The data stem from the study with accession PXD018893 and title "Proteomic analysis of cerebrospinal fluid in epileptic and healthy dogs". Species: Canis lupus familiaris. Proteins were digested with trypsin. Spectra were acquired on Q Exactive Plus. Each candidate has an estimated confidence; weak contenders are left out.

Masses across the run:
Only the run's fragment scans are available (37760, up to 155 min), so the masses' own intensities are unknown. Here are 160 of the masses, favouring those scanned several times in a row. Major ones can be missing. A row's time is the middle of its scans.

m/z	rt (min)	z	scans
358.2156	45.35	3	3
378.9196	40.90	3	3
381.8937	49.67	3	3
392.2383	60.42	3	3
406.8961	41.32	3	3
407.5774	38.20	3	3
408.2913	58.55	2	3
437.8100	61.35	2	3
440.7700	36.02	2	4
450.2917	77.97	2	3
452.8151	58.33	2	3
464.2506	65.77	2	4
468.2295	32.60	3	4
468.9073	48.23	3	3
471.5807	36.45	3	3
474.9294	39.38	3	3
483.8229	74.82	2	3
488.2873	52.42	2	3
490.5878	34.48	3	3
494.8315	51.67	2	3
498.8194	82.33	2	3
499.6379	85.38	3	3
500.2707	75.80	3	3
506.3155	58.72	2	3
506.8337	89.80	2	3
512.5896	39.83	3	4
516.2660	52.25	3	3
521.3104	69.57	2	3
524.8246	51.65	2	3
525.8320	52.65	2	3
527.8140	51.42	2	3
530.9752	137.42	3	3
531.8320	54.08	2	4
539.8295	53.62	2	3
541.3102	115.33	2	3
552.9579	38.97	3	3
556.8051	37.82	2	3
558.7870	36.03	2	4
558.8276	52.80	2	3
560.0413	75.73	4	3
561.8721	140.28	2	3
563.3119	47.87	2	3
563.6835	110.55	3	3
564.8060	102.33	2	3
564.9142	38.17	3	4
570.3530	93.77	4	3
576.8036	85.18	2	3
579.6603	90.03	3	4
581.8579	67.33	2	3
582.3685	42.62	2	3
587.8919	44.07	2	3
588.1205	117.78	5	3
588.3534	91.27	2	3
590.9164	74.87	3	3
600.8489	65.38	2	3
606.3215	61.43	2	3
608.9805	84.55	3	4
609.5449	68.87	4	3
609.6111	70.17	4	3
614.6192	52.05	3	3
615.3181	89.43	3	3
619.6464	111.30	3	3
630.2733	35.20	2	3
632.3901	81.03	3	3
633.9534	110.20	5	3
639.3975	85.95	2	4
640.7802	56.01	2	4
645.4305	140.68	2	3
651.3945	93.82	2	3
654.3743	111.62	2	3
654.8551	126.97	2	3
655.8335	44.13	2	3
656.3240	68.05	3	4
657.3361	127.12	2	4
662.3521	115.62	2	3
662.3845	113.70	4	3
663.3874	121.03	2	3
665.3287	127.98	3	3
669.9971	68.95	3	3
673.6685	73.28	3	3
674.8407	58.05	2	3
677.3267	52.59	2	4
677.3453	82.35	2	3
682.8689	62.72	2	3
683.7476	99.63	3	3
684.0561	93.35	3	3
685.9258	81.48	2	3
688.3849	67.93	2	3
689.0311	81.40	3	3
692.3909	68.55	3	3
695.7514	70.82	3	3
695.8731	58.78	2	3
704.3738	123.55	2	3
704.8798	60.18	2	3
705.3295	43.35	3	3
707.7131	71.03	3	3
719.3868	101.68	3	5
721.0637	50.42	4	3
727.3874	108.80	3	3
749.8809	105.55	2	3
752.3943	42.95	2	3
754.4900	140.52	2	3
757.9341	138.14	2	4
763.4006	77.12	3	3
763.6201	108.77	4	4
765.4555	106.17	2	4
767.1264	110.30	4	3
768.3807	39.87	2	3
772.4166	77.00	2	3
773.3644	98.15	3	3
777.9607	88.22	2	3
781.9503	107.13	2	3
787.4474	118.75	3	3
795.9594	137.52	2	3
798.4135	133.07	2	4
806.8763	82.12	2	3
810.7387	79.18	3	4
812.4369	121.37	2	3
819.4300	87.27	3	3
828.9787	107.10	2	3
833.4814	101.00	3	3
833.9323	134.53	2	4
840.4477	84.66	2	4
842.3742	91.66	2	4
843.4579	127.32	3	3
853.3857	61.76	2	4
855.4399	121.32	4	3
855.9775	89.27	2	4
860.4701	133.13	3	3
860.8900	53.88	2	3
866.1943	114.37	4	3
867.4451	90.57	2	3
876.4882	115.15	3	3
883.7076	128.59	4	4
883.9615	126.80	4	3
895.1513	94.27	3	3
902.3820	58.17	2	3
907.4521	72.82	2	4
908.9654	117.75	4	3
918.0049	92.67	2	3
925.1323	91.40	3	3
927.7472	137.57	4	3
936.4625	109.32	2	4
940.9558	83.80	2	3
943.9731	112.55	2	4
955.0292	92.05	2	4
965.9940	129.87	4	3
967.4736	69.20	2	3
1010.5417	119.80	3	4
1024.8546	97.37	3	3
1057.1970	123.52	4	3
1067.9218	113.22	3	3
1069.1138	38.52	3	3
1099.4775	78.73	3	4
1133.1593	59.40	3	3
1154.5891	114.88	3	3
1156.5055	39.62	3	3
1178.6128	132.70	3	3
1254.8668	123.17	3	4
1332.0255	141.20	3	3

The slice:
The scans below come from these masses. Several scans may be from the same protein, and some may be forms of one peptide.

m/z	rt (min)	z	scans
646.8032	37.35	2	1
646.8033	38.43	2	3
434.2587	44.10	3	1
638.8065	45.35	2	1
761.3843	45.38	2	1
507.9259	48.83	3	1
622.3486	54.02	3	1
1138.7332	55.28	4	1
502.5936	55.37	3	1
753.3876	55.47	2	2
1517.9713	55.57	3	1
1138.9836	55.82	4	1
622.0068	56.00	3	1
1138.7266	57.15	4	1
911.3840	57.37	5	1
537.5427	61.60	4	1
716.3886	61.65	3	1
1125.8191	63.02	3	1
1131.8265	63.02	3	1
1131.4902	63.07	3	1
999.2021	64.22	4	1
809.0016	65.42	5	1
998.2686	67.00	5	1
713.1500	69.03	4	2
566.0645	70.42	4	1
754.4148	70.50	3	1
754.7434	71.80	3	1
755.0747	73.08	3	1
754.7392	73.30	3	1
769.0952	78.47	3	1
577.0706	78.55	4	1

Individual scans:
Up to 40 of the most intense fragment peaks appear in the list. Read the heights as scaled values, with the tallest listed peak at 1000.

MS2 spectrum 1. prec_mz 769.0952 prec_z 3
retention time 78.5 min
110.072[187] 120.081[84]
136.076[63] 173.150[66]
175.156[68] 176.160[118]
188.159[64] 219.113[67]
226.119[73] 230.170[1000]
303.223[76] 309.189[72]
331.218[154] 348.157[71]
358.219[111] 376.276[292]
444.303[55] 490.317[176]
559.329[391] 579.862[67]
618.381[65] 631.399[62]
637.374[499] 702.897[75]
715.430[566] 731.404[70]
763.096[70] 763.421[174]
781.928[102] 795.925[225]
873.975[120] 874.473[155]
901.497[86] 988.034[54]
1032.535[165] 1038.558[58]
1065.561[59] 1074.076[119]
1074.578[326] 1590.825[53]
Ion assignments: 226.119 int PQ | 230.170 tag ion | 303.223 a1 | 331.218 b1 | 358.219 y4^2 | 376.276 y1 | 444.303 b2 | 490.317 y2 | 559.329 b3 | 579.862 b6^2 | 618.381 y3 | 637.374 b7^2 | 702.897 b8^2 | 715.430 y4 | 731.404 b9^2 | 763.096 prec-18^3 | 763.421 prec-17^3 | 795.925 b10^2 | 873.975 y11^2 | 874.473 y11^2 13C | 901.497 y6 | 988.034 y13^2 | 1032.535 y7
First choice: [TMT6plex]-TLDLK[TMT6plex]EDMGEPQNK[TMT6plex]
Conf.: 99%
Lower-ranked matches: nothing close

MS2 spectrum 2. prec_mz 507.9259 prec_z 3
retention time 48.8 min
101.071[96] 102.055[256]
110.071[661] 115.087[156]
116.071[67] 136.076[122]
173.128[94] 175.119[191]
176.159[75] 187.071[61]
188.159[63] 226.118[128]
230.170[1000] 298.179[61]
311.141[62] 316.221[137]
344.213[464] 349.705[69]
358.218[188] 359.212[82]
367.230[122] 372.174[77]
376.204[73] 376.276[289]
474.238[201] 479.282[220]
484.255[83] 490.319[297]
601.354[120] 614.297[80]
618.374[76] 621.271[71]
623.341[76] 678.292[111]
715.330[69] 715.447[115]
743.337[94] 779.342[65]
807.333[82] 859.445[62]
Against scan 1, the neutral mass is about 783.51 Da lighter. The peaks in common include that scan's y1, y2, y3 and y4^2.
Ion assignments: 101.071 imm(Q) | 102.055 imm(E) | 230.170 tag ion | 349.705 y4-17^2 | 358.218 y4^2 | 359.212 b1 | 376.276 y1 | 474.238 b2 | 490.319 y2 | 601.354 y3-17 | 614.297 b4-64 | 618.374 y3 | 621.271 b3 | 678.292 b4 | 743.337 b5-64 | 779.342 a5 | 807.333 b5
First choice: [TMT6plex]-EDM[Oxidation]GEPQNK[TMT6plex]
Conf.: 99%
Lower-ranked matches: nothing close

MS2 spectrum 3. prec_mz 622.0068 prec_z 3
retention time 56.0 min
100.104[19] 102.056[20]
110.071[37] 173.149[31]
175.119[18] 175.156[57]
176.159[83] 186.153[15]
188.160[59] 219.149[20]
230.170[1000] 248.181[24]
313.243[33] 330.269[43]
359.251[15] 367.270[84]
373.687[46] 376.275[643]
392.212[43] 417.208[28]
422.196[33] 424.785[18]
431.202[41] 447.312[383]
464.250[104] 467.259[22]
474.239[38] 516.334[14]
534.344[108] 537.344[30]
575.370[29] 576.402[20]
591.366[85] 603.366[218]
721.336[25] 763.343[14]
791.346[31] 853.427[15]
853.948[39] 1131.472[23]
Ion assignments: 102.056 imm(E) | 230.170 tag ion | 359.251 y1-17 | 367.270 y2^2 | 376.275 y1 | 424.785 y3^2 | 474.239 b2 | 537.344 y5^2 | 791.346 b5 | 1131.472 b8
First choice: [TMT6plex]-EDMGEPQN[Deamidated]K[TMT6plex]K[TMT6plex]
Conf.: 95%
Lower-ranked matches: nothing close

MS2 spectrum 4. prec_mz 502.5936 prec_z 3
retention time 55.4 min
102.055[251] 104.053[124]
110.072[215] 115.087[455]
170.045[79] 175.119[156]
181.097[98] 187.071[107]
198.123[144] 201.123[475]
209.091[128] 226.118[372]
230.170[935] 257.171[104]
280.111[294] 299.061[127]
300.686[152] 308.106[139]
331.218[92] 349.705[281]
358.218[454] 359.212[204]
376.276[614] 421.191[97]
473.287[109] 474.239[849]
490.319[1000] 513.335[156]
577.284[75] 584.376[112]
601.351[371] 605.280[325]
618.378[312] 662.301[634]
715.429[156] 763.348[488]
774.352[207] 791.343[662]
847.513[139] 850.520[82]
Relative to scan 2, this peptide measures about 16.00 Da lighter. Shared peaks include scan 2's b1, b2, y1, y2, y3 and y4^2. Shifted by that mass: scan 2's b3 to 605.280, b4 to 662.301, b5 to 791.343.
Ion assignments: 102.055 imm(E) | 104.053 imm(M) | 187.071 int GE | 198.123 int PQ-28 | 226.118 int PQ | 230.170 tag ion | 331.218 a1 | 349.705 y4-17^2 | 358.218 y4^2 | 359.212 b1 | 376.276 y1 | 473.287 y2-17 | 474.239 b2 | 490.319 y2 | 577.284 a3 | 601.351 y3-17 | 605.280 b3 | 618.378 y3 | 662.301 b4 | 715.429 y4 | 763.348 a5 | 791.343 b5
First choice: [TMT6plex]-EDMGEPQNK[TMT6plex]
Conf.: 99%
Lower-ranked matches: nothing close

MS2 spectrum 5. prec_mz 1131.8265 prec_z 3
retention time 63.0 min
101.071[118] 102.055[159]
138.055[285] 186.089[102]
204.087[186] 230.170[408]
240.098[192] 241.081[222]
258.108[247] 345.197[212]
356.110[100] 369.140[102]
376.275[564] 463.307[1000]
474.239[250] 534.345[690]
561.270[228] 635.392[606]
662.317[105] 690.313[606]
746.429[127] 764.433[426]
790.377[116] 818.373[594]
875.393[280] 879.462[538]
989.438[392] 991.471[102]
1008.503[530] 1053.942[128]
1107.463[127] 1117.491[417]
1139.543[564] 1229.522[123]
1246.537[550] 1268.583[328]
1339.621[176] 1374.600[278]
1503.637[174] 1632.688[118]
Ion assignments: 101.071 imm(Q) | 102.055 imm(E) | 186.089 int QG | 230.170 tag ion | 240.098 int EQ-18 | 258.108 int EQ | 345.197 b1 | 376.275 y1 | 463.307 y2 | 474.239 b2 | 534.345 y3 | 561.270 b3 | 635.392 y4 | 662.317 a4 | 690.313 b4 | 746.429 y5-18 | 764.433 y5 | 790.377 a5 | 818.373 b5 | 875.393 b6 | 879.462 y6 | 989.438 b7 | 991.471 y7-17 | 1008.503 y7 | 1117.491 b8 | 1246.537 b9 | 1374.600 b10 | 1503.637 b11 | 1632.688 b12
First choice: [TMT6plex]-DESEQGNQEQEEDSSNAEM[Oxidation]EDETASK[TMT6plex] at M+3
Conf.: 90%
Lower-ranked matches: nothing close

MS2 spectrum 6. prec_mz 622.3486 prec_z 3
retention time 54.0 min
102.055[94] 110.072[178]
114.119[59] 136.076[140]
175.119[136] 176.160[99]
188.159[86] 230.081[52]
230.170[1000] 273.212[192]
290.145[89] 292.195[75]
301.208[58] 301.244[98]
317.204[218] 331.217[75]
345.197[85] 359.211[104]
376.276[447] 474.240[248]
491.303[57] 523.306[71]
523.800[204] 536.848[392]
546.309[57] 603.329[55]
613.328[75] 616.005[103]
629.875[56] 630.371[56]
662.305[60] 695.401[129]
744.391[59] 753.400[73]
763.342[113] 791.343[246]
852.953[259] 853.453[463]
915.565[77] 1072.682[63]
Ion assignments: 102.055 imm(E) | 230.170 tag ion | 331.217 a1 | 359.211 b1 | 376.276 y1 | 474.240 b2 | 536.848 y5^2 | 616.005 prec-17^3 | 629.875 y7^2 | 630.371 y7^2 13C | 662.305 b4 | 695.401 y8^2 | 744.391 b9^2 | 791.343 b5 | 1072.682 y5
First choice: [TMT6plex]-EDMGEPQNK[TMT6plex]K[TMT6plex] at M+2
Conf.: 99%
Lower-ranked matches: nothing close

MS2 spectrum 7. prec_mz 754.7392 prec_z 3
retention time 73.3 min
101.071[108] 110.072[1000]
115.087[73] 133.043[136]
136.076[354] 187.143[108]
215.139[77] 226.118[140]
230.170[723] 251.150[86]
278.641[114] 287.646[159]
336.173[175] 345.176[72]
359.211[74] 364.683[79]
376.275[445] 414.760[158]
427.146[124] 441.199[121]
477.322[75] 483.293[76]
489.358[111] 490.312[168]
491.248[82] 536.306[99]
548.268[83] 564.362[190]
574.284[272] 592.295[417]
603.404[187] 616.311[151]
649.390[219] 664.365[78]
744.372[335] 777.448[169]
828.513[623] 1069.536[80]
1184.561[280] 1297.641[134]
Ion assignments: 101.071 imm(Q) | 110.072 imm(H) | 226.118 int QP | 230.170 tag ion | 251.150 int LH | 359.211 b1 | 376.275 y1 | 414.760 y5^2 | 441.199 int PIN[Deamidated]D | 483.293 y6^2 | 490.312 y2 | 603.404 y3 | 616.311 b3 | 744.372 b4 | 828.513 y5 | 1069.536 b7 | 1184.561 b8 | 1297.641 b9
First choice: [TMT6plex]-EQEQPIN[Deamidated]DLHPQLNK[TMT6plex]
Conf.: 95%
Lower-ranked matches: nothing close

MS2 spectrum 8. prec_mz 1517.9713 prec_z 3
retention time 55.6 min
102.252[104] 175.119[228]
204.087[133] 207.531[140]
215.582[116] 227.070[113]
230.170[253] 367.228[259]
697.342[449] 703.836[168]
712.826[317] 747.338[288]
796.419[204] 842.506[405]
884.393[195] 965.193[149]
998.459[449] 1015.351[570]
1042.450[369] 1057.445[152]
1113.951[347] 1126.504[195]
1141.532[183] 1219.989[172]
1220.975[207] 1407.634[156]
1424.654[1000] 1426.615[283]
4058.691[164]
Ion assignments: 175.119 y1 | 230.170 tag ion | 367.228 b1 | 697.342 b4 | 703.836 y13-18^2 | 712.826 y13^2 | 747.338 y6 | 796.419 b5 | 884.393 y7 | 998.459 b7 | 1042.450 y9 | 1057.445 b17^2 | 1113.951 y21^2 | 1141.532 y10 | 1219.989 y23^2 | 1407.634 y13-17 | 1424.654 y13 | 1426.615 b11
First choice: [TMT6plex]-HSQDVSDQGNEEQDSN[Deamidated]IPN[Deamidated]GEGEGEEDPGEVGTHSNNQER
Conf.: 35%
Lower-ranked matches: [TMT6plex]-HSQDVSDQGN[Deamidated]EEQDSNIPN[Deamidated]GEGEGEEDPGEVGTHSNNQER (25%); [TMT6plex]-HSQDVSDQGNEEQ[Deamidated]DSNIPN[Deamidated]GEGEGEEDPGEVGTHSNNQER (15%); [TMT6plex]-HSQDVSDQGNEEQDSNIPN[Deamidated]GEGEGEEDPGEVGTHSNNQER at M+1 (5%)

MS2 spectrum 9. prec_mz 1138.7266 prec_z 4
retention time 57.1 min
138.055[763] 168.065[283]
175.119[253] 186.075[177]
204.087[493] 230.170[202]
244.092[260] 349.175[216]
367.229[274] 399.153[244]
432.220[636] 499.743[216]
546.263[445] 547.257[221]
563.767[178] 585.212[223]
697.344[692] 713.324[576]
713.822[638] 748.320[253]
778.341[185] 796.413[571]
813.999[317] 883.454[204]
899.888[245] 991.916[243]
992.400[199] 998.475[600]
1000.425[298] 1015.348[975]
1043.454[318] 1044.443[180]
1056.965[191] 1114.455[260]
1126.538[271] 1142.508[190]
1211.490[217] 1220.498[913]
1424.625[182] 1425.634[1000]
Ion assignments: 175.119 y1 | 230.170 tag ion | 244.092 int QD | 349.175 b4^2 | 367.229 b1 | 399.153 int PN[Deamidated]GE | 432.220 y3 | 499.743 b7^2 | 546.263 y4 | 563.767 b8^2 | 585.212 int PN[Deamidated]GEGE | 697.344 b4 | 713.324 y13^2 | 713.822 b11^2 | 748.320 y6 | 778.341 b12^2 | 796.413 b5 | 813.999 y23^3 | 883.454 b6 | 899.888 b14^2 | 991.916 b16-17^2 | 998.475 b7 | 1000.425 b16^2 | 1043.454 y9 | 1056.965 b17^2 | 1114.455 y21^2 | 1126.538 b8 | 1142.508 y10 | 1211.490 y23-18^2 | 1220.498 y23^2 | 1425.634 y13
First choice: [TMT6plex]-HSQDVSDQGNEEQDSNIPN[Deamidated]GEGEGEEDPGEVGTHSN[Deamidated]NQER
Conf.: 45%
Lower-ranked matches: [TMT6plex]-HSQDVSDQGNEEQDSNIPN[Deamidated]GEGEGEEDPGEVGTHSNN[Deamidated]QER (35%)
The peaks do not settle the modification site.

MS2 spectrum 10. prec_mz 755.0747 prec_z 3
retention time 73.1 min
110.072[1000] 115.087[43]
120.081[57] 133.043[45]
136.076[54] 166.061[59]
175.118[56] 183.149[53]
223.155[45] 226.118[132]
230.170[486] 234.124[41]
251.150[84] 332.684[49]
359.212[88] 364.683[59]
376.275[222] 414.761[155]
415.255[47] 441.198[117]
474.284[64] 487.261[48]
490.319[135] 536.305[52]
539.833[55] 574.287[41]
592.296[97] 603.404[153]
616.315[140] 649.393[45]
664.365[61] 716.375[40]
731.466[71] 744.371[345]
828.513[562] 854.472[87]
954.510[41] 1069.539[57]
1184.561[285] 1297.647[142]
Ion assignments: 110.072 imm(H) | 223.155 int LH-28 | 226.118 int QP | 230.170 tag ion | 251.150 int LH | 359.212 b1 | 376.275 y1 | 414.761 y5^2 | 441.198 int PIN[Deamidated]D | 490.319 y2 | 539.833 y7^2 | 603.404 y3 | 616.315 b3 | 716.375 a4 | 731.466 y4 | 744.371 b4 | 828.513 y5 | 954.510 b6 | 1069.539 b7 | 1184.561 b8 | 1297.647 b9
First choice: [TMT6plex]-EQEQPIN[Deamidated]DLHPQLNK[TMT6plex] at M+1
Conf.: 90%
Lower-ranked matches: nothing close

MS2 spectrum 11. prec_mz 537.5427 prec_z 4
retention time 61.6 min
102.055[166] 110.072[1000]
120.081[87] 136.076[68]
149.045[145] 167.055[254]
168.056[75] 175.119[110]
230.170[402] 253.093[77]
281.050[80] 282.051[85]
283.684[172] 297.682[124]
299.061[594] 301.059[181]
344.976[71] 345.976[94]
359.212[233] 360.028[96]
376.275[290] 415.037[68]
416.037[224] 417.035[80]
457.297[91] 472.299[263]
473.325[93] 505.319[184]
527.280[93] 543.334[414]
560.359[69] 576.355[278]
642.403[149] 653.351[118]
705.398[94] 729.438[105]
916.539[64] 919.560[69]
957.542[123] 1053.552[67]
Ion assignments: 102.055 imm(E) | 110.072 imm(H) | 230.170 tag ion | 253.093 int DH | 359.212 b1 | 376.275 y1 | 472.299 b2 | 505.319 y2 | 527.280 y7^2 | 543.334 b3 | 576.355 y3 | 642.403 b4 | 653.351 b10^2 | 705.398 y4 | 729.438 b5 | 957.542 b7 | 1053.552 y7
First choice: [TMT6plex]-EIAVSIDHPNHEAEK[TMT6plex]
Conf.: 99%
Lower-ranked matches: nothing close

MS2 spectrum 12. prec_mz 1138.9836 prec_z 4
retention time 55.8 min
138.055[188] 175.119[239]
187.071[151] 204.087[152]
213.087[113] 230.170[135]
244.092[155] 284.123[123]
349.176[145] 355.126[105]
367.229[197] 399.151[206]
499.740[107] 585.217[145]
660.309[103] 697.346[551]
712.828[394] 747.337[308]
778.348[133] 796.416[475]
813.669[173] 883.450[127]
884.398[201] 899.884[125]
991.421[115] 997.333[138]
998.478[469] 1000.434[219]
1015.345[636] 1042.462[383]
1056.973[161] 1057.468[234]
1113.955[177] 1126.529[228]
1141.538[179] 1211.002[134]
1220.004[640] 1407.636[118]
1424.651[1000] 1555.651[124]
Ion assignments: 175.119 y1 | 187.071 int GE | 213.087 int PN[Deamidated] | 230.170 tag ion | 244.092 int QD | 284.123 int PGE | 349.176 b4^2 | 367.229 b1 | 399.151 int PN[Deamidated]GE | 499.740 b7^2 | 585.217 int PN[Deamidated]GEGE | 660.309 y5 | 697.346 b4 | 712.828 y13^2 | 747.337 y6 | 778.348 b12^2 | 796.416 b5 | 813.669 y23^3 | 883.450 b6 | 884.398 y7 | 899.884 b14^2 | 991.421 b16-18^2 | 998.478 b7 | 1000.434 b16^2 | 1042.462 y9 | 1056.973 b17^2 | 1057.468 b17^2 13C | 1113.955 y21^2 | 1126.529 b8 | 1141.538 y10 | 1211.002 y23-18^2 | 1220.004 y23^2 | 1407.636 y13-17 | 1424.651 y13 | 1555.651 b27-17^2
First choice: [TMT6plex]-HSQDVSDQGNEEQDSNIPN[Deamidated]GEGEGEEDPGEVGTHSNNQER at M+2
Conf.: 90%
Lower-ranked matches: nothing close

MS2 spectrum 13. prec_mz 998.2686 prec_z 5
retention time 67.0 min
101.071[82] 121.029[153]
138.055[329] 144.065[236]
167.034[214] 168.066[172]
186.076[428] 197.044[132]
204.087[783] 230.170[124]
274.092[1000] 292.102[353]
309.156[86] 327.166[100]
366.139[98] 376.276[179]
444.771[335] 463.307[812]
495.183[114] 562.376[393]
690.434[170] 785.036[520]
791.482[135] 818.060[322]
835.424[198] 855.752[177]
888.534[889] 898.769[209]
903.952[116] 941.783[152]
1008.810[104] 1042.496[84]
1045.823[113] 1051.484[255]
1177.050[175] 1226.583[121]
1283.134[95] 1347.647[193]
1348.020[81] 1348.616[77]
Ion assignments: no ion series assigned
First choice: none found

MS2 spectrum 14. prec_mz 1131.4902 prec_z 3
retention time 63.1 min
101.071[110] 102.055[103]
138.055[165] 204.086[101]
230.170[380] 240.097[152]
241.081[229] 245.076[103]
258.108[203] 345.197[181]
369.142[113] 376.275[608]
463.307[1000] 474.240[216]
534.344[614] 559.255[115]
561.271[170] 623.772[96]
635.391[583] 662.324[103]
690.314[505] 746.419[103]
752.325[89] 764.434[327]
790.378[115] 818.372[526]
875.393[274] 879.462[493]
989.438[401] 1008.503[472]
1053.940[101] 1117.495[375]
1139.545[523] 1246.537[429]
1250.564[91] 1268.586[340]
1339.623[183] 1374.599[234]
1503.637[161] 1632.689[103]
Ion assignments: 101.071 imm(Q) | 102.055 imm(E) | 230.170 tag ion | 240.097 int EQ-18 | 245.076 int ED | 258.108 int EQ | 345.197 b1 | 376.275 y1 | 463.307 y2 | 474.240 b2 | 534.344 y3 | 561.271 b3 | 635.391 y4 | 662.324 a4 | 690.314 b4 | 746.419 y5-18 | 764.434 y5 | 790.378 a5 | 818.372 b5 | 875.393 b6 | 879.462 y6 | 989.438 b7 | 1008.503 y7 | 1117.495 b8 | 1246.537 b9 | 1374.599 b10 | 1503.637 b11 | 1632.689 b12
First choice: [TMT6plex]-DESEQGNQEQEEDSSNAEM[Oxidation]EDETASK[TMT6plex] at M+2
Conf.: 85%
Lower-ranked matches: nothing close

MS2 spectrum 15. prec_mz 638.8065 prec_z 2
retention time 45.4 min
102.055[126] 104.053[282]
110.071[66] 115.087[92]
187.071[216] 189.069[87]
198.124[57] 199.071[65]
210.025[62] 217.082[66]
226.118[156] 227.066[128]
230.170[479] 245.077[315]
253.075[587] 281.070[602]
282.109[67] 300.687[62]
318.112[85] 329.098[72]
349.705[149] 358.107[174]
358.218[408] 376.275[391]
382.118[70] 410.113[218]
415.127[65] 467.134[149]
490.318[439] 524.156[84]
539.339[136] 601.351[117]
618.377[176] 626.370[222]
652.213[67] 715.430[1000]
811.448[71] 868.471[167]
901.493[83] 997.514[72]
Relative to scan 4, this peptide measures about 229.16 Da lighter. The peaks in common include scan 4's y1, y2, y3, y4 and y4^2. Shifted by that mass: that scan's b2 to 245.077.
Ion assignments: 102.055 a1 | 104.053 imm(M) | 187.071 int GE | 189.069 int MG | 198.124 int PQ-28 | 217.082 a2 | 226.118 int PQ | 227.066 b2-18 | 230.170 tag ion | 245.077 b2 | 318.112 int MGE | 349.705 y4-17^2 | 358.107 b3-18 | 358.218 y4^2 | 376.275 y1 | 415.127 b4-18 | 490.318 y2 | 601.351 y3-17 | 618.377 y3 | 715.430 y4 | 901.493 y6
First choice: EDMGEPQNK[TMT6plex]
Conf.: 99%
Lower-ranked matches: nothing close

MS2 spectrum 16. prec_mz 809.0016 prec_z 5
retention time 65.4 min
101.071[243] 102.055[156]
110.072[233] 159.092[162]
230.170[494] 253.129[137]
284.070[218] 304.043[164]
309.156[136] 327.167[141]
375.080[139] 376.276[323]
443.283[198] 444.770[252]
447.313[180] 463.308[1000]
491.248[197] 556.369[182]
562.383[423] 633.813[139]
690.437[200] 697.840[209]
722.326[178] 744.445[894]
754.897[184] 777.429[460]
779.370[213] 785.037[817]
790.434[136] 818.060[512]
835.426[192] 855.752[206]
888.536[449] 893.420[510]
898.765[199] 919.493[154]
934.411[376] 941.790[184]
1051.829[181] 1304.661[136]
Ion assignments: 101.071 imm(Q) | 102.055 imm(E) | 110.072 imm(H) | 230.170 tag ion | 309.156 int QPT-18 | 327.167 int QPT | 376.276 y1 | 444.770 y6^2 | 463.308 y2 | 562.383 y3 | 690.437 y4 | 785.037 b16^3 | 818.060 b17^3 | 835.426 b10^2 | 855.752 b18^3 | 888.536 y6 | 898.765 b19^3 | 941.790 b20^3 | 1051.829 b23^3
First choice: [TMT6plex]-EHSNIK[TMT6plex]EEEDHTQSDDVLEESN[Deamidated]QPTQVSK[TMT6plex]
Conf.: 45%
Lower-ranked matches: [TMT6plex]-EHSNIK[TMT6plex]EEEDHTQSDDVLEESNQ[Deamidated]PTQVSK[TMT6plex] (15%); [TMT6plex]-EHSNIK[TMT6plex]EEEDHTQ[Deamidated]SDDVLEESNQPTQVSK[TMT6plex] (15%); [TMT6plex]-EHSNIK[TMT6plex]EEEDHTQSDDVLEESNQPTQVSK[TMT6plex] at M+1 (10%)

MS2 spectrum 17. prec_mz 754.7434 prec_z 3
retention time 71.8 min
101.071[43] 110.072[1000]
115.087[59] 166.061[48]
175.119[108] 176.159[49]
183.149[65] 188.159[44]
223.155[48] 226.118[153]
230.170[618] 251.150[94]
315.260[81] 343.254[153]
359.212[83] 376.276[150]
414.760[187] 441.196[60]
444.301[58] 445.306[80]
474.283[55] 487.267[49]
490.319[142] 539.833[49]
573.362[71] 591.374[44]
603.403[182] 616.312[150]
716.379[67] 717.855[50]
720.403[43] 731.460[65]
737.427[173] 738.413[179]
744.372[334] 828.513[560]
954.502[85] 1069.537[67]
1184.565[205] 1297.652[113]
The same precursor as scan 7. Shared peaks include that scan's b7, b8, b9, y1, y2, y3, y5 and y5^2.
Ion assignments: 101.071 imm(Q) | 110.072 imm(H) | 223.155 int LH-28 | 226.118 int QP | 230.170 tag ion | 251.150 int LH | 359.212 b1 | 376.276 y1 | 414.760 y5^2 | 441.196 int PIN[Deamidated]D | 487.267 b2 | 490.319 y2 | 539.833 y7^2 | 603.403 y3 | 616.312 b3 | 716.379 a4 | 717.855 b10^2 | 731.460 y4 | 744.372 b4 | 828.513 y5 | 954.502 b6 | 1069.537 b7 | 1184.565 b8 | 1297.652 b9
First choice: [TMT6plex]-EQEQPIN[Deamidated]DLHPQLNK[TMT6plex]
Conf.: 98%
Lower-ranked matches: nothing close

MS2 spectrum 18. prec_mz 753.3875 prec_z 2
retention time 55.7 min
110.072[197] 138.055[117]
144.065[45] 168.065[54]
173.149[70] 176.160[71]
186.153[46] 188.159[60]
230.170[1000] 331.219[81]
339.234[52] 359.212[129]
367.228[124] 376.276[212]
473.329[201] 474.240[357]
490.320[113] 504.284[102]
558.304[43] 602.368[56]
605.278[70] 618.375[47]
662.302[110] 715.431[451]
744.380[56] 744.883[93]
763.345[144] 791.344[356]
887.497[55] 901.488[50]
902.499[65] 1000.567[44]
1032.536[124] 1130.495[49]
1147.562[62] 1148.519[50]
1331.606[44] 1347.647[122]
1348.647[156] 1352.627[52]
The same neutral mass as scan 4, in a different charge state and at about the same time. Recurring here: scan 4's b2, b3, b4, b5, y1, y2, y3 and y4.
Ion assignments: 230.170 tag ion | 331.219 a1 | 359.212 b1 | 376.276 y1 | 474.240 b2 | 490.320 y2 | 605.278 b3 | 618.375 y3 | 662.302 b4 | 715.431 y4 | 744.380 prec-18^2 | 744.883 prec-18^2 13C | 763.345 a5 | 791.344 b5 | 901.488 y6 | 1032.536 y7 | 1130.495 b8 | 1147.562 y8
First choice: [TMT6plex]-EDMGEPQNK[TMT6plex]
Conf.: 99%
Lower-ranked matches: nothing close

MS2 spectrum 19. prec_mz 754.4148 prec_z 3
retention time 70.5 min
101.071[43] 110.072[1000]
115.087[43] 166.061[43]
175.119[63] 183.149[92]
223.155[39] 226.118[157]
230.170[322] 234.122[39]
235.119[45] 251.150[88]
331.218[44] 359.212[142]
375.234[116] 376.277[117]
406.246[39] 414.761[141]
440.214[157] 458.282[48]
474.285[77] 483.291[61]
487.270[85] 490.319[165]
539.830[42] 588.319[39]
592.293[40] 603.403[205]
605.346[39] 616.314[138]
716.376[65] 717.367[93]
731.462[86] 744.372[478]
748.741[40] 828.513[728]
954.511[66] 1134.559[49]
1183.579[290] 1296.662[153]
Compared with scan 7, this peptide measures about 0.97 Da lighter. The peaks in common include that scan's b3, b4, y1, y2, y3, y5, y5^2 and y6^2. Shifted by that mass: scan 7's b8 to 1183.579, b9 to 1296.662.
Ion assignments: 101.071 imm(Q) | 110.072 imm(H) | 223.155 int LH-28 | 226.118 int QP | 230.170 tag ion | 235.119 int HP | 251.150 int LH | 331.218 a1 | 359.212 b1 | 376.277 y1 | 406.246 y5-17^2 | 414.761 y5^2 | 440.214 int PIND | 483.291 y6^2 | 487.270 b2 | 490.319 y2 | 539.830 y7^2 | 588.319 a3 | 603.403 y3 | 616.314 b3 | 716.376 a4 | 717.367 b10^2 | 731.462 y4 | 744.372 b4 | 748.741 prec-17^3 | 828.513 y5 | 954.511 b6 | 1183.579 b8 | 1296.662 b9
First choice: [TMT6plex]-EQEQPINDLHPQLNK[TMT6plex]
Conf.: 99%
Lower-ranked matches: nothing close

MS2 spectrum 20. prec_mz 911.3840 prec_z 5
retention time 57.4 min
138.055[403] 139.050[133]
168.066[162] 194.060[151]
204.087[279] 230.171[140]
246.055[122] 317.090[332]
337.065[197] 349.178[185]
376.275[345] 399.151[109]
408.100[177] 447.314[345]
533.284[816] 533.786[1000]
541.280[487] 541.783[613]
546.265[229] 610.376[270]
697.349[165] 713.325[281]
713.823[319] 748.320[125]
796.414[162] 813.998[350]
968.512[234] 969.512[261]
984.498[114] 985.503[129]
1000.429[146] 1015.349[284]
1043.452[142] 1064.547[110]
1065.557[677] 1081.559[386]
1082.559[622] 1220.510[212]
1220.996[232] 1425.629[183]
Ion assignments: 230.171 tag ion | 349.178 b4^2 | 546.265 y4 | 697.349 b4 | 713.325 y13^2 | 713.823 b11^2 | 748.320 y6 | 796.414 b5 | 1000.429 b16^2 | 1043.452 y9 | 1425.629 y13
First choice: [TMT6plex]-HSQDVSDQGNEEQDSNIPNGEGEGEEDPGEVGTHSN[Deamidated]NQER at M+2
Conf.: 55%
Lower-ranked matches: nothing close

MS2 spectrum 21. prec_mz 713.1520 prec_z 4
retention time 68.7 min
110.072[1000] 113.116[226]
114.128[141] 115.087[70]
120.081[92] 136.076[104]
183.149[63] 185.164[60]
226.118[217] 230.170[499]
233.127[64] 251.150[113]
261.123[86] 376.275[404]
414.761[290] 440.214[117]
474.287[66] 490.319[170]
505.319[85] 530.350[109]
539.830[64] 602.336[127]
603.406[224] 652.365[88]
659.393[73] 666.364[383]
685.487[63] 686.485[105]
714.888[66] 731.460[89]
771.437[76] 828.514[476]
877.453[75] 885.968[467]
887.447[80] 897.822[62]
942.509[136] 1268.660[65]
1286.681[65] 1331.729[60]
Ion assignments: 110.072 imm(H) | 226.118 int QP | 230.170 tag ion | 251.150 int LH | 376.275 y1 | 414.761 y5^2 | 440.214 int PIND | 490.319 y2 | 539.830 y7^2 | 602.336 b6^2 | 603.406 y3 | 666.364 b7^2 | 714.888 b8^2 | 731.460 y4 | 771.437 b9^2 | 828.514 y5 | 877.453 b11-17^2 | 885.968 b11^2 | 942.509 b12^2 | 1331.729 b7
First choice: [TMT6plex]-TEK[TMT6plex]EQEQPINDLHPQLNK[TMT6plex] at M+1
Conf.: 99%
Lower-ranked matches: nothing close

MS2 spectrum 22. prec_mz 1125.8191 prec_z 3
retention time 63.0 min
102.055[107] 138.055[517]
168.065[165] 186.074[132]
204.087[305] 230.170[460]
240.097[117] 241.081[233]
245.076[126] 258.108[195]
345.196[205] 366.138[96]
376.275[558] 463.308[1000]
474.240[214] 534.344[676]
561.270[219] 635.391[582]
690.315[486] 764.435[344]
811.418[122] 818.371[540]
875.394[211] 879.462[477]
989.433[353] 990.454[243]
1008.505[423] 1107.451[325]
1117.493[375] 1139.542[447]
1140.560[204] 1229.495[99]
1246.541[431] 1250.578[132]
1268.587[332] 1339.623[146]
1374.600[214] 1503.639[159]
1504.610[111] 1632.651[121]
Ion assignments: 102.055 imm(E) | 230.170 tag ion | 240.097 int EQ-18 | 245.076 int ED | 258.108 int EQ | 345.196 b1 | 376.275 y1 | 463.308 y2 | 474.240 b2 | 534.344 y3 | 561.270 b3 | 635.391 y4 | 690.315 b4 | 764.435 y5 | 818.371 b5 | 875.394 b6 | 879.462 y6 | 989.433 b7 | 1008.505 y7 | 1117.493 b8 | 1139.542 y8 | 1246.541 b9 | 1250.578 y9-18 | 1268.587 y9 | 1339.623 y10 | 1374.600 b10 | 1503.639 b11
First choice: [TMT6plex]-DESEQGNQEQEEDSSNAEMEDETASK[TMT6plex] at M+1
Conf.: 98%
Lower-ranked matches: nothing close

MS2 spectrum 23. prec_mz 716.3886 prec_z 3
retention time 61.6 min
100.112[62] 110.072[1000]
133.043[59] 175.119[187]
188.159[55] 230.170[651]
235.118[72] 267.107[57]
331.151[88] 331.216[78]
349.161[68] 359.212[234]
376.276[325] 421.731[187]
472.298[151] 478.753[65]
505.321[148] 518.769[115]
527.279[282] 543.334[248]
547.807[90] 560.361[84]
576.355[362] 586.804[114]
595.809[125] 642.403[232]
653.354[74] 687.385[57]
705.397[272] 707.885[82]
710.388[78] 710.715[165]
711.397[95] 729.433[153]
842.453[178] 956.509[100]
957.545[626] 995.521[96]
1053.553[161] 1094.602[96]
Same neutral mass as scan 11, at another charge and at about the same time. Recurring here: scan 11's b7, b10^2, y1, y2, y3, y4, y7 and y7^2.
Ion assignments: 110.072 imm(H) | 230.170 tag ion | 235.118 int HP | 267.107 int HE | 331.216 a1 | 349.161 int HPN | 359.212 b1 | 376.276 y1 | 421.731 y5^2 | 472.298 b2 | 478.753 y6^2 | 505.321 y2 | 518.769 y7-17^2 | 527.279 y7^2 | 543.334 b3 | 547.807 b8^2 | 576.355 y3 | 586.804 y8-18^2 | 595.809 y8^2 | 642.403 b4 | 653.354 b10^2 | 687.385 y4-18 | 705.397 y4 | 710.388 prec-18^3 | 710.715 prec-17^3 | 729.433 b5 | 842.453 y5 | 957.545 b7 | 1053.553 y7 | 1094.602 b8
First choice: [TMT6plex]-EIAVSIDHPNHEAEK[TMT6plex]
Conf.: 99%
Lower-ranked matches: nothing close

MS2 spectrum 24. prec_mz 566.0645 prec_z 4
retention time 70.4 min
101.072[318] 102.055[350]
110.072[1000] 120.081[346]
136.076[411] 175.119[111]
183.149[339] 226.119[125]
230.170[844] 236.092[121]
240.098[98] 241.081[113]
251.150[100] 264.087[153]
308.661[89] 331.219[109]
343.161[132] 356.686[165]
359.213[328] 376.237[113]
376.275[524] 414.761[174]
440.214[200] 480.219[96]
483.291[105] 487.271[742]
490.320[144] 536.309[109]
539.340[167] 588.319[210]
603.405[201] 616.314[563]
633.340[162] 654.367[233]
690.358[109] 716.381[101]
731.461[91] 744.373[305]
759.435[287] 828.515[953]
Same neutral mass as scan 19, in a different charge state and at about the same time. The peaks in common include scan 19's b4, y1, y2, y3, y4, y5, y5^2 and y6^2.
Ion assignments: 101.072 imm(Q) | 102.055 imm(E) | 110.072 imm(H) | 226.119 int QP | 230.170 tag ion | 251.150 int LH | 331.219 a1 | 343.161 int IND | 359.213 b1 | 376.275 y1 | 414.761 y5^2 | 440.214 int PIND | 480.219 int NDLH | 483.291 y6^2 | 487.271 b2 | 490.320 y2 | 588.319 a3 | 603.405 y3 | 616.314 b3 | 654.367 y9^2 | 690.358 int PINDLH | 716.381 a4 | 731.461 y4 | 744.373 b4 | 759.435 y11^2 | 828.515 y5
First choice: [TMT6plex]-EQEQPINDLHPQLNK[TMT6plex]
Conf.: 99%
Lower-ranked matches: nothing close

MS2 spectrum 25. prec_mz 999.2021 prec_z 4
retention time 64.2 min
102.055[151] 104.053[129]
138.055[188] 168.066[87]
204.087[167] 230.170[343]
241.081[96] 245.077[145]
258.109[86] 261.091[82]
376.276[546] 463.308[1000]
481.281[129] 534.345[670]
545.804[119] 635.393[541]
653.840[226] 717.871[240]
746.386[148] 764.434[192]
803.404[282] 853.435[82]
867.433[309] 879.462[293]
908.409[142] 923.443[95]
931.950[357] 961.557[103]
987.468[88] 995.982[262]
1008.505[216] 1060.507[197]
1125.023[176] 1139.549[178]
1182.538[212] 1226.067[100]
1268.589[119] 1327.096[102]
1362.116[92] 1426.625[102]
Ion assignments: 102.055 imm(E) | 104.053 imm(M) | 230.170 tag ion | 245.077 int DE | 258.109 int EQ | 261.091 int EM | 376.276 y1 | 463.308 y2 | 481.281 b4^2 | 534.345 y3 | 545.804 b5^2 | 635.393 y4 | 653.840 b7^2 | 717.871 b8^2 | 746.386 b9^2 | 764.434 y5 | 803.404 b10^2 | 867.433 b11^2 | 879.462 y6 | 908.409 y28^4 | 923.443 b12-17^2 | 931.950 b12^2 | 961.557 b4 | 987.468 b13-17^2 | 995.982 b13^2 | 1008.505 y7 | 1060.507 b14^2 | 1125.023 b15^2 | 1139.549 y8 | 1182.538 b16^2 | 1226.067 b17^2 | 1268.589 y9 | 1362.116 b20^2 | 1426.625 b21^2
First choice: [TMT6plex]-MQK[TMT6plex]DESEQGNQEQEEDSSNAEMEDETASK[TMT6plex] at M+3
Conf.: 85%
Lower-ranked matches: [TMT6plex]-MQK[TMT6plex]DESEQGNQEQEEDSSN[Deamidated]AEMEDETASK[TMT6plex] at M+2 (15%)
A deamidated peptide is hard to tell from a heavier isotope of the unmodified one.

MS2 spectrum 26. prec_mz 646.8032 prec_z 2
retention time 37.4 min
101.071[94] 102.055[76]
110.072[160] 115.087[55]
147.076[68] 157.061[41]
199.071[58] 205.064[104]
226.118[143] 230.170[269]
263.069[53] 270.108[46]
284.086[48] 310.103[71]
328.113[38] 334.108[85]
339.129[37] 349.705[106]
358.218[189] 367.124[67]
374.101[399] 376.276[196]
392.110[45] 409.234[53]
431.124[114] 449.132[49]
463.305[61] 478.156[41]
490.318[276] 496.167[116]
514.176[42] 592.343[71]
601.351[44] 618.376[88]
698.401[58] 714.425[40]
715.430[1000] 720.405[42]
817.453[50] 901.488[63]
Compared with scan 2, this peptide measures about 229.16 Da lighter. Shared peaks include scan 2's y1, y2, y3 and y4^2. Shifted by that mass: that scan's b3 to 392.110, b4 to 449.132.
Ion assignments: 101.071 imm(Q) | 102.055 a1 | 205.064 int M[Oxidation]G | 226.118 int PQ | 230.170 tag ion | 263.069 int DM[Oxidation] | 328.113 b3-64 | 334.108 int M[Oxidation]GE | 349.705 y4-17^2 | 358.218 y4^2 | 374.101 b3-18 | 376.276 y1 | 392.110 b3 | 431.124 b4-18 | 449.132 b4 | 490.318 y2 | 514.176 b5-64 | 601.351 y3-17 | 618.376 y3 | 698.401 y4-17 | 715.430 y4 | 901.488 y6
First choice: EDM[Oxidation]GEPQNK[TMT6plex]
Conf.: 99%
Lower-ranked matches: nothing close

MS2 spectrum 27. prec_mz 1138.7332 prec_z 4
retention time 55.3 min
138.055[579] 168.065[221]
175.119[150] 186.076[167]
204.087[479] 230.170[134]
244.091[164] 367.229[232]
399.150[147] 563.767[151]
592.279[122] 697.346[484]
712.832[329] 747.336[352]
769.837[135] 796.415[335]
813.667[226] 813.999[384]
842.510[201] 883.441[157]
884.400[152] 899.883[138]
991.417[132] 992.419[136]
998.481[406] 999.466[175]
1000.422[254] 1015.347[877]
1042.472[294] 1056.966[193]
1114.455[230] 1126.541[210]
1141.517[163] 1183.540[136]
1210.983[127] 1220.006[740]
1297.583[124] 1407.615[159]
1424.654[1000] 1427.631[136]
Ion assignments: 175.119 y1 | 230.170 tag ion | 244.091 int QD | 367.229 b1 | 399.150 int PN[Deamidated]GE | 563.767 b8^2 | 592.279 b9^2 | 697.346 b4 | 712.832 y13^2 | 747.336 y6 | 769.837 b12-17^2 | 796.415 b5 | 813.667 y23^3 | 813.999 y23^3 13C | 883.441 b6 | 884.400 y7 | 899.883 b14^2 | 991.417 b16-18^2 | 992.419 y18^2 | 998.481 b7 | 1000.422 b16^2 | 1042.472 y9 | 1056.966 b17^2 | 1126.541 b8 | 1141.517 y10 | 1183.540 b9 | 1210.983 y23-18^2 | 1220.006 y23^2 | 1297.583 b10 | 1407.615 y13-17 | 1424.654 y13
First choice: [TMT6plex]-HSQDVSDQGNEEQDSNIPN[Deamidated]GEGEGEEDPGEVGTHSNNQER at M+1
Conf.: 90%
Lower-ranked matches: nothing close

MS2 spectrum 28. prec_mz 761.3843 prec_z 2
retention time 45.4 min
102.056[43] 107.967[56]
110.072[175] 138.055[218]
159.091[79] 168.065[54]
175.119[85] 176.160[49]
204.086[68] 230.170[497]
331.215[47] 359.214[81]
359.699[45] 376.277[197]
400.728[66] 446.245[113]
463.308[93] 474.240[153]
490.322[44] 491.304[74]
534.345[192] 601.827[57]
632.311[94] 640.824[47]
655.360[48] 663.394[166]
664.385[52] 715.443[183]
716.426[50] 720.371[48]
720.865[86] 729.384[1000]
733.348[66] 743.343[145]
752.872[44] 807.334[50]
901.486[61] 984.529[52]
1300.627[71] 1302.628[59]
Same neutral mass as scan 2, in a different charge state, but 3 min earlier. Shared peaks include scan 2's b1, b2, b5, y1 and y2.
Ion assignments: 102.056 imm(E) | 230.170 tag ion | 331.215 a1 | 359.214 b1 | 376.277 y1 | 446.245 a2 | 474.240 b2 | 490.322 y2 | 715.443 y4 | 729.384 prec-64^2 | 743.343 b5-64 | 752.872 prec-17^2 | 807.334 b5 | 901.486 y6 | 984.529 y7-64
First choice: [TMT6plex]-EDM[Oxidation]GEPQNK[TMT6plex]
Conf.: 99%
Lower-ranked matches: nothing close

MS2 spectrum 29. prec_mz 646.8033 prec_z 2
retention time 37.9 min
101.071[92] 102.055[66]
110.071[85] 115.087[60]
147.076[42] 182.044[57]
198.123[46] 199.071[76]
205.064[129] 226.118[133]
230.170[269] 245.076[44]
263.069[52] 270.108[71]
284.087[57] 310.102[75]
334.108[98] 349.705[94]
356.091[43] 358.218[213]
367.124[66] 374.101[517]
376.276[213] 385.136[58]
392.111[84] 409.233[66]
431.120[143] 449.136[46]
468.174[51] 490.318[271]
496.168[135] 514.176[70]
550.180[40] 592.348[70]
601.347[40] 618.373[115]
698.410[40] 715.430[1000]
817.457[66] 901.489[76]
Same precursor as scan 26. Recurring here: scan 26's b3, b4, y1, y2, y3, y4, y4^2 and y6.
Ion assignments: 101.071 imm(Q) | 102.055 a1 | 198.123 int PQ-28 | 205.064 int M[Oxidation]G | 226.118 int PQ | 230.170 tag ion | 245.076 b2 | 263.069 int DM[Oxidation] | 334.108 int M[Oxidation]GE | 349.705 y4-17^2 | 358.218 y4^2 | 374.101 b3-18 | 376.276 y1 | 385.136 b4-64 | 392.111 b3 | 431.120 b4-18 | 449.136 b4 | 490.318 y2 | 514.176 b5-64 | 601.347 y3-17 | 618.373 y3 | 698.410 y4-17 | 715.430 y4 | 901.489 y6
First choice: EDM[Oxidation]GEPQNK[TMT6plex]
Conf.: 99%
Lower-ranked matches: nothing close

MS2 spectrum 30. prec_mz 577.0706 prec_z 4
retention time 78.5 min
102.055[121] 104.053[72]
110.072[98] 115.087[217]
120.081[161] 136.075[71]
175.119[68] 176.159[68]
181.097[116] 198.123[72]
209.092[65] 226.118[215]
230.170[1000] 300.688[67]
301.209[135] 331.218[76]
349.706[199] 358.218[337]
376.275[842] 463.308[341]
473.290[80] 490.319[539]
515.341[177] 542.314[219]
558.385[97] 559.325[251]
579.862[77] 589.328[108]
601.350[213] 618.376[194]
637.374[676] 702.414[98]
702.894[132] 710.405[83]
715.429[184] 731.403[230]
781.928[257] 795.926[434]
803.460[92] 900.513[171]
The same neutral mass as scan 1, in a different charge state and at about the same time. Recurring here: scan 1's b8^2, b9^2, b10^2, y1, y2, y3, y4 and y4^2.
Ion assignments: 102.055 imm(E) | 104.053 imm(M) | 198.123 int PQ-28 | 226.118 int PQ | 230.170 tag ion | 331.218 b1 | 349.706 y4-17^2 | 358.218 y4^2 | 376.275 y1 | 473.290 y2-17 | 490.319 y2 | 515.341 b5^2 | 559.325 b3 | 579.862 b6^2 | 601.350 y3-17 | 618.376 y3 | 637.374 b7^2 | 702.894 b8^2 | 715.429 y4 | 731.403 b9^2 | 795.926 b10^2
First choice: [TMT6plex]-TLDLK[TMT6plex]EDMGEPQNK[TMT6plex]
Conf.: 99%
Lower-ranked matches: nothing close

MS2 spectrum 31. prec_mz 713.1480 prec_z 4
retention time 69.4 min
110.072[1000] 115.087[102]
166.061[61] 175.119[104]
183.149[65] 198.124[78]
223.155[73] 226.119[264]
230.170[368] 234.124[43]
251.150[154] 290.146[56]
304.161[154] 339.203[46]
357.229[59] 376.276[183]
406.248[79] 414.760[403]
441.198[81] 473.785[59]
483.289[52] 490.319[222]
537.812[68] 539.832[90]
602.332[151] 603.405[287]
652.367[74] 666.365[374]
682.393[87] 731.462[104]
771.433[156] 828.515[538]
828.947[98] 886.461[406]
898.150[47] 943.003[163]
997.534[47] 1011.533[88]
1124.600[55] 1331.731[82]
Relative to scan 17, this peptide measures about 587.35 Da heavier. The peaks in common include scan 17's y1, y2, y3, y4, y5, y5^2 and y7^2. Shifted by that mass, divided by the ion's charge: that scan's b4 to 1331.731 (b7 here), b10^2 to 1011.533 (b13^2 here).
Ion assignments: 110.072 imm(H) | 198.124 int QP-28 | 223.155 int LH-28 | 226.119 int QP | 230.170 tag ion | 251.150 int LH | 339.203 int QPI | 376.276 y1 | 406.248 y5-17^2 | 414.760 y5^2 | 441.198 int PIN[Deamidated]D | 473.785 b4^2 | 483.289 y6^2 | 490.319 y2 | 537.812 b5^2 | 539.832 y7^2 | 602.332 b6^2 | 603.405 y3 | 666.365 b7^2 | 731.462 y4 | 771.433 b9^2 | 828.515 y5 | 828.947 b10^2 | 886.461 b11^2 | 943.003 b12^2 | 1011.533 b13^2 | 1331.731 b7
First choice: [TMT6plex]-TEK[TMT6plex]EQEQPIN[Deamidated]DLHPQLNK[TMT6plex]
Conf.: 98%
Lower-ranked matches: nothing close

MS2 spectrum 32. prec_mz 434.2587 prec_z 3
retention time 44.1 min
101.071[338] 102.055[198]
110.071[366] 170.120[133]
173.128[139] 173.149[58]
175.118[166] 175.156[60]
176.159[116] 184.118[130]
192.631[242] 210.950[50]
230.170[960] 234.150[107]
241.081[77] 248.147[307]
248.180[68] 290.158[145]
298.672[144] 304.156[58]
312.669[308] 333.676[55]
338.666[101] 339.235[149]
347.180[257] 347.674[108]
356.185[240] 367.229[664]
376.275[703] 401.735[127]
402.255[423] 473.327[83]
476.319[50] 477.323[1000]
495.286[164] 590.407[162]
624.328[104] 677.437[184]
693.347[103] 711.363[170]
Ion assignments: 101.071 imm(Q) | 102.055 imm(E) | 110.071 imm(H) | 184.118 b1^2 | 230.170 tag ion | 248.147 b2^2 | 304.156 b3-17^2 | 312.669 b3^2 | 339.235 a1 | 347.180 b4-18^2 | 347.674 b4-17^2 | 356.185 b4^2 | 367.229 b1 | 376.275 y1 | 477.323 y2 | 495.286 b2 | 590.407 y3 | 624.328 b3 | 677.437 y4 | 693.347 b4-18 | 711.363 b4
First choice: [TMT6plex]-HQESITK[TMT6plex]
Conf.: 99%
Lower-ranked matches: nothing close

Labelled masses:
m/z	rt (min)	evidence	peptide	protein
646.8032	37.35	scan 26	EDM[Oxidation]GEPQNK[TMT6plex]	SPARCL1
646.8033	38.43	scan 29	EDM[Oxidation]GEPQNK[TMT6plex]	SPARCL1
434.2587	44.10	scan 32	[TMT6plex]-HQESITK[TMT6plex]	SPARCL1
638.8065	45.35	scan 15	EDMGEPQNK[TMT6plex]	SPARCL1
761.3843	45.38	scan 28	[TMT6plex]-EDM[Oxidation]GEPQNK[TMT6plex]	SPARCL1
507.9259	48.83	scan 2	[TMT6plex]-EDM[Oxidation]GEPQNK[TMT6plex]	SPARCL1
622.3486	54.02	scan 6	[TMT6plex]-EDMGEPQNK[TMT6plex]K[TMT6plex] at M+2	SPARCL1
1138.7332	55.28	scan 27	[TMT6plex]-HSQDVSDQGNEEQDSNIPN[Deamidated]GEGEGEEDPGEVGTHSNNQER at M+1	SPARCL1
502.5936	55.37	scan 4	[TMT6plex]-EDMGEPQNK[TMT6plex]	SPARCL1
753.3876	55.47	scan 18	[TMT6plex]-EDMGEPQNK[TMT6plex]	SPARCL1
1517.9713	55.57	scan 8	[TMT6plex]-HSQDVSDQGNEEQDSN[Deamidated]IPN[Deamidated]GEGEGEEDPGEVGTHSNNQER (only a guess)	SPARCL1, if the peptide is right
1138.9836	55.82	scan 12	[TMT6plex]-HSQDVSDQGNEEQDSNIPN[Deamidated]GEGEGEEDPGEVGTHSNNQER at M+2	SPARCL1
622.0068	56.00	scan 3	[TMT6plex]-EDMGEPQN[Deamidated]K[TMT6plex]K[TMT6plex]	SPARCL1
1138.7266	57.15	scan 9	[TMT6plex]-HSQDVSDQGNEEQDSNIPN[Deamidated]GEGEGEEDPGEVGTHSN[Deamidated]NQER (only a guess)	SPARCL1, if the peptide is right
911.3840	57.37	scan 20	[TMT6plex]-HSQDVSDQGNEEQDSNIPNGEGEGEEDPGEVGTHSN[Deamidated]NQER at M+2 (uncertain)	SPARCL1, if the peptide is right
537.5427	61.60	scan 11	[TMT6plex]-EIAVSIDHPNHEAEK[TMT6plex]	SPARCL1
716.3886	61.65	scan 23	[TMT6plex]-EIAVSIDHPNHEAEK[TMT6plex]	SPARCL1
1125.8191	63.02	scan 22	[TMT6plex]-DESEQGNQEQEEDSSNAEMEDETASK[TMT6plex] at M+1	SPARCL1
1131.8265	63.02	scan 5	[TMT6plex]-DESEQGNQEQEEDSSNAEM[Oxidation]EDETASK[TMT6plex] at M+3	SPARCL1
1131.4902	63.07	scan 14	[TMT6plex]-DESEQGNQEQEEDSSNAEM[Oxidation]EDETASK[TMT6plex] at M+2	SPARCL1
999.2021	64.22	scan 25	[TMT6plex]-MQK[TMT6plex]DESEQGNQEQEEDSSNAEMEDETASK[TMT6plex] at M+3	SPARCL1
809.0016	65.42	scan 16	[TMT6plex]-EHSNIK[TMT6plex]EEEDHTQSDDVLEESN[Deamidated]QPTQVSK[TMT6plex] (only a guess)	SPARCL1, if the peptide is right
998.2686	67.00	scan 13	unlabelled	-
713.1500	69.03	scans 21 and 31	[TMT6plex]-TEK[TMT6plex]EQEQPINDLHPQLNK[TMT6plex] at M+1	SPARCL1
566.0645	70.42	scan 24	[TMT6plex]-EQEQPINDLHPQLNK[TMT6plex]	SPARCL1
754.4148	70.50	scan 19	[TMT6plex]-EQEQPINDLHPQLNK[TMT6plex]	SPARCL1
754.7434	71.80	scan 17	[TMT6plex]-EQEQPIN[Deamidated]DLHPQLNK[TMT6plex]	SPARCL1
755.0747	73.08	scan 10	[TMT6plex]-EQEQPIN[Deamidated]DLHPQLNK[TMT6plex] at M+1	SPARCL1
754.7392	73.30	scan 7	[TMT6plex]-EQEQPIN[Deamidated]DLHPQLNK[TMT6plex]	SPARCL1
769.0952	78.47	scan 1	[TMT6plex]-TLDLK[TMT6plex]EDMGEPQNK[TMT6plex]	SPARCL1
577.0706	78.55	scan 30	[TMT6plex]-TLDLK[TMT6plex]EDMGEPQNK[TMT6plex]	SPARCL1

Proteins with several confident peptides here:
- Scans 1, 2, 3, 4, 5, 6, 7, 10, 11, 12, 14, 15, 17, 18, 19, 21, 22, 23, 24, 25, 26, 27, 28, 29, 30, 31 and 32: 10 peptides of SPARC (SPARCL1, A0A8P0PH25). These scans cover residues 80-94, 143-157, 177-201, 205-244 and 280-308 of its 682 residues. Scans 8, 9, 16 and 20 may belong here too.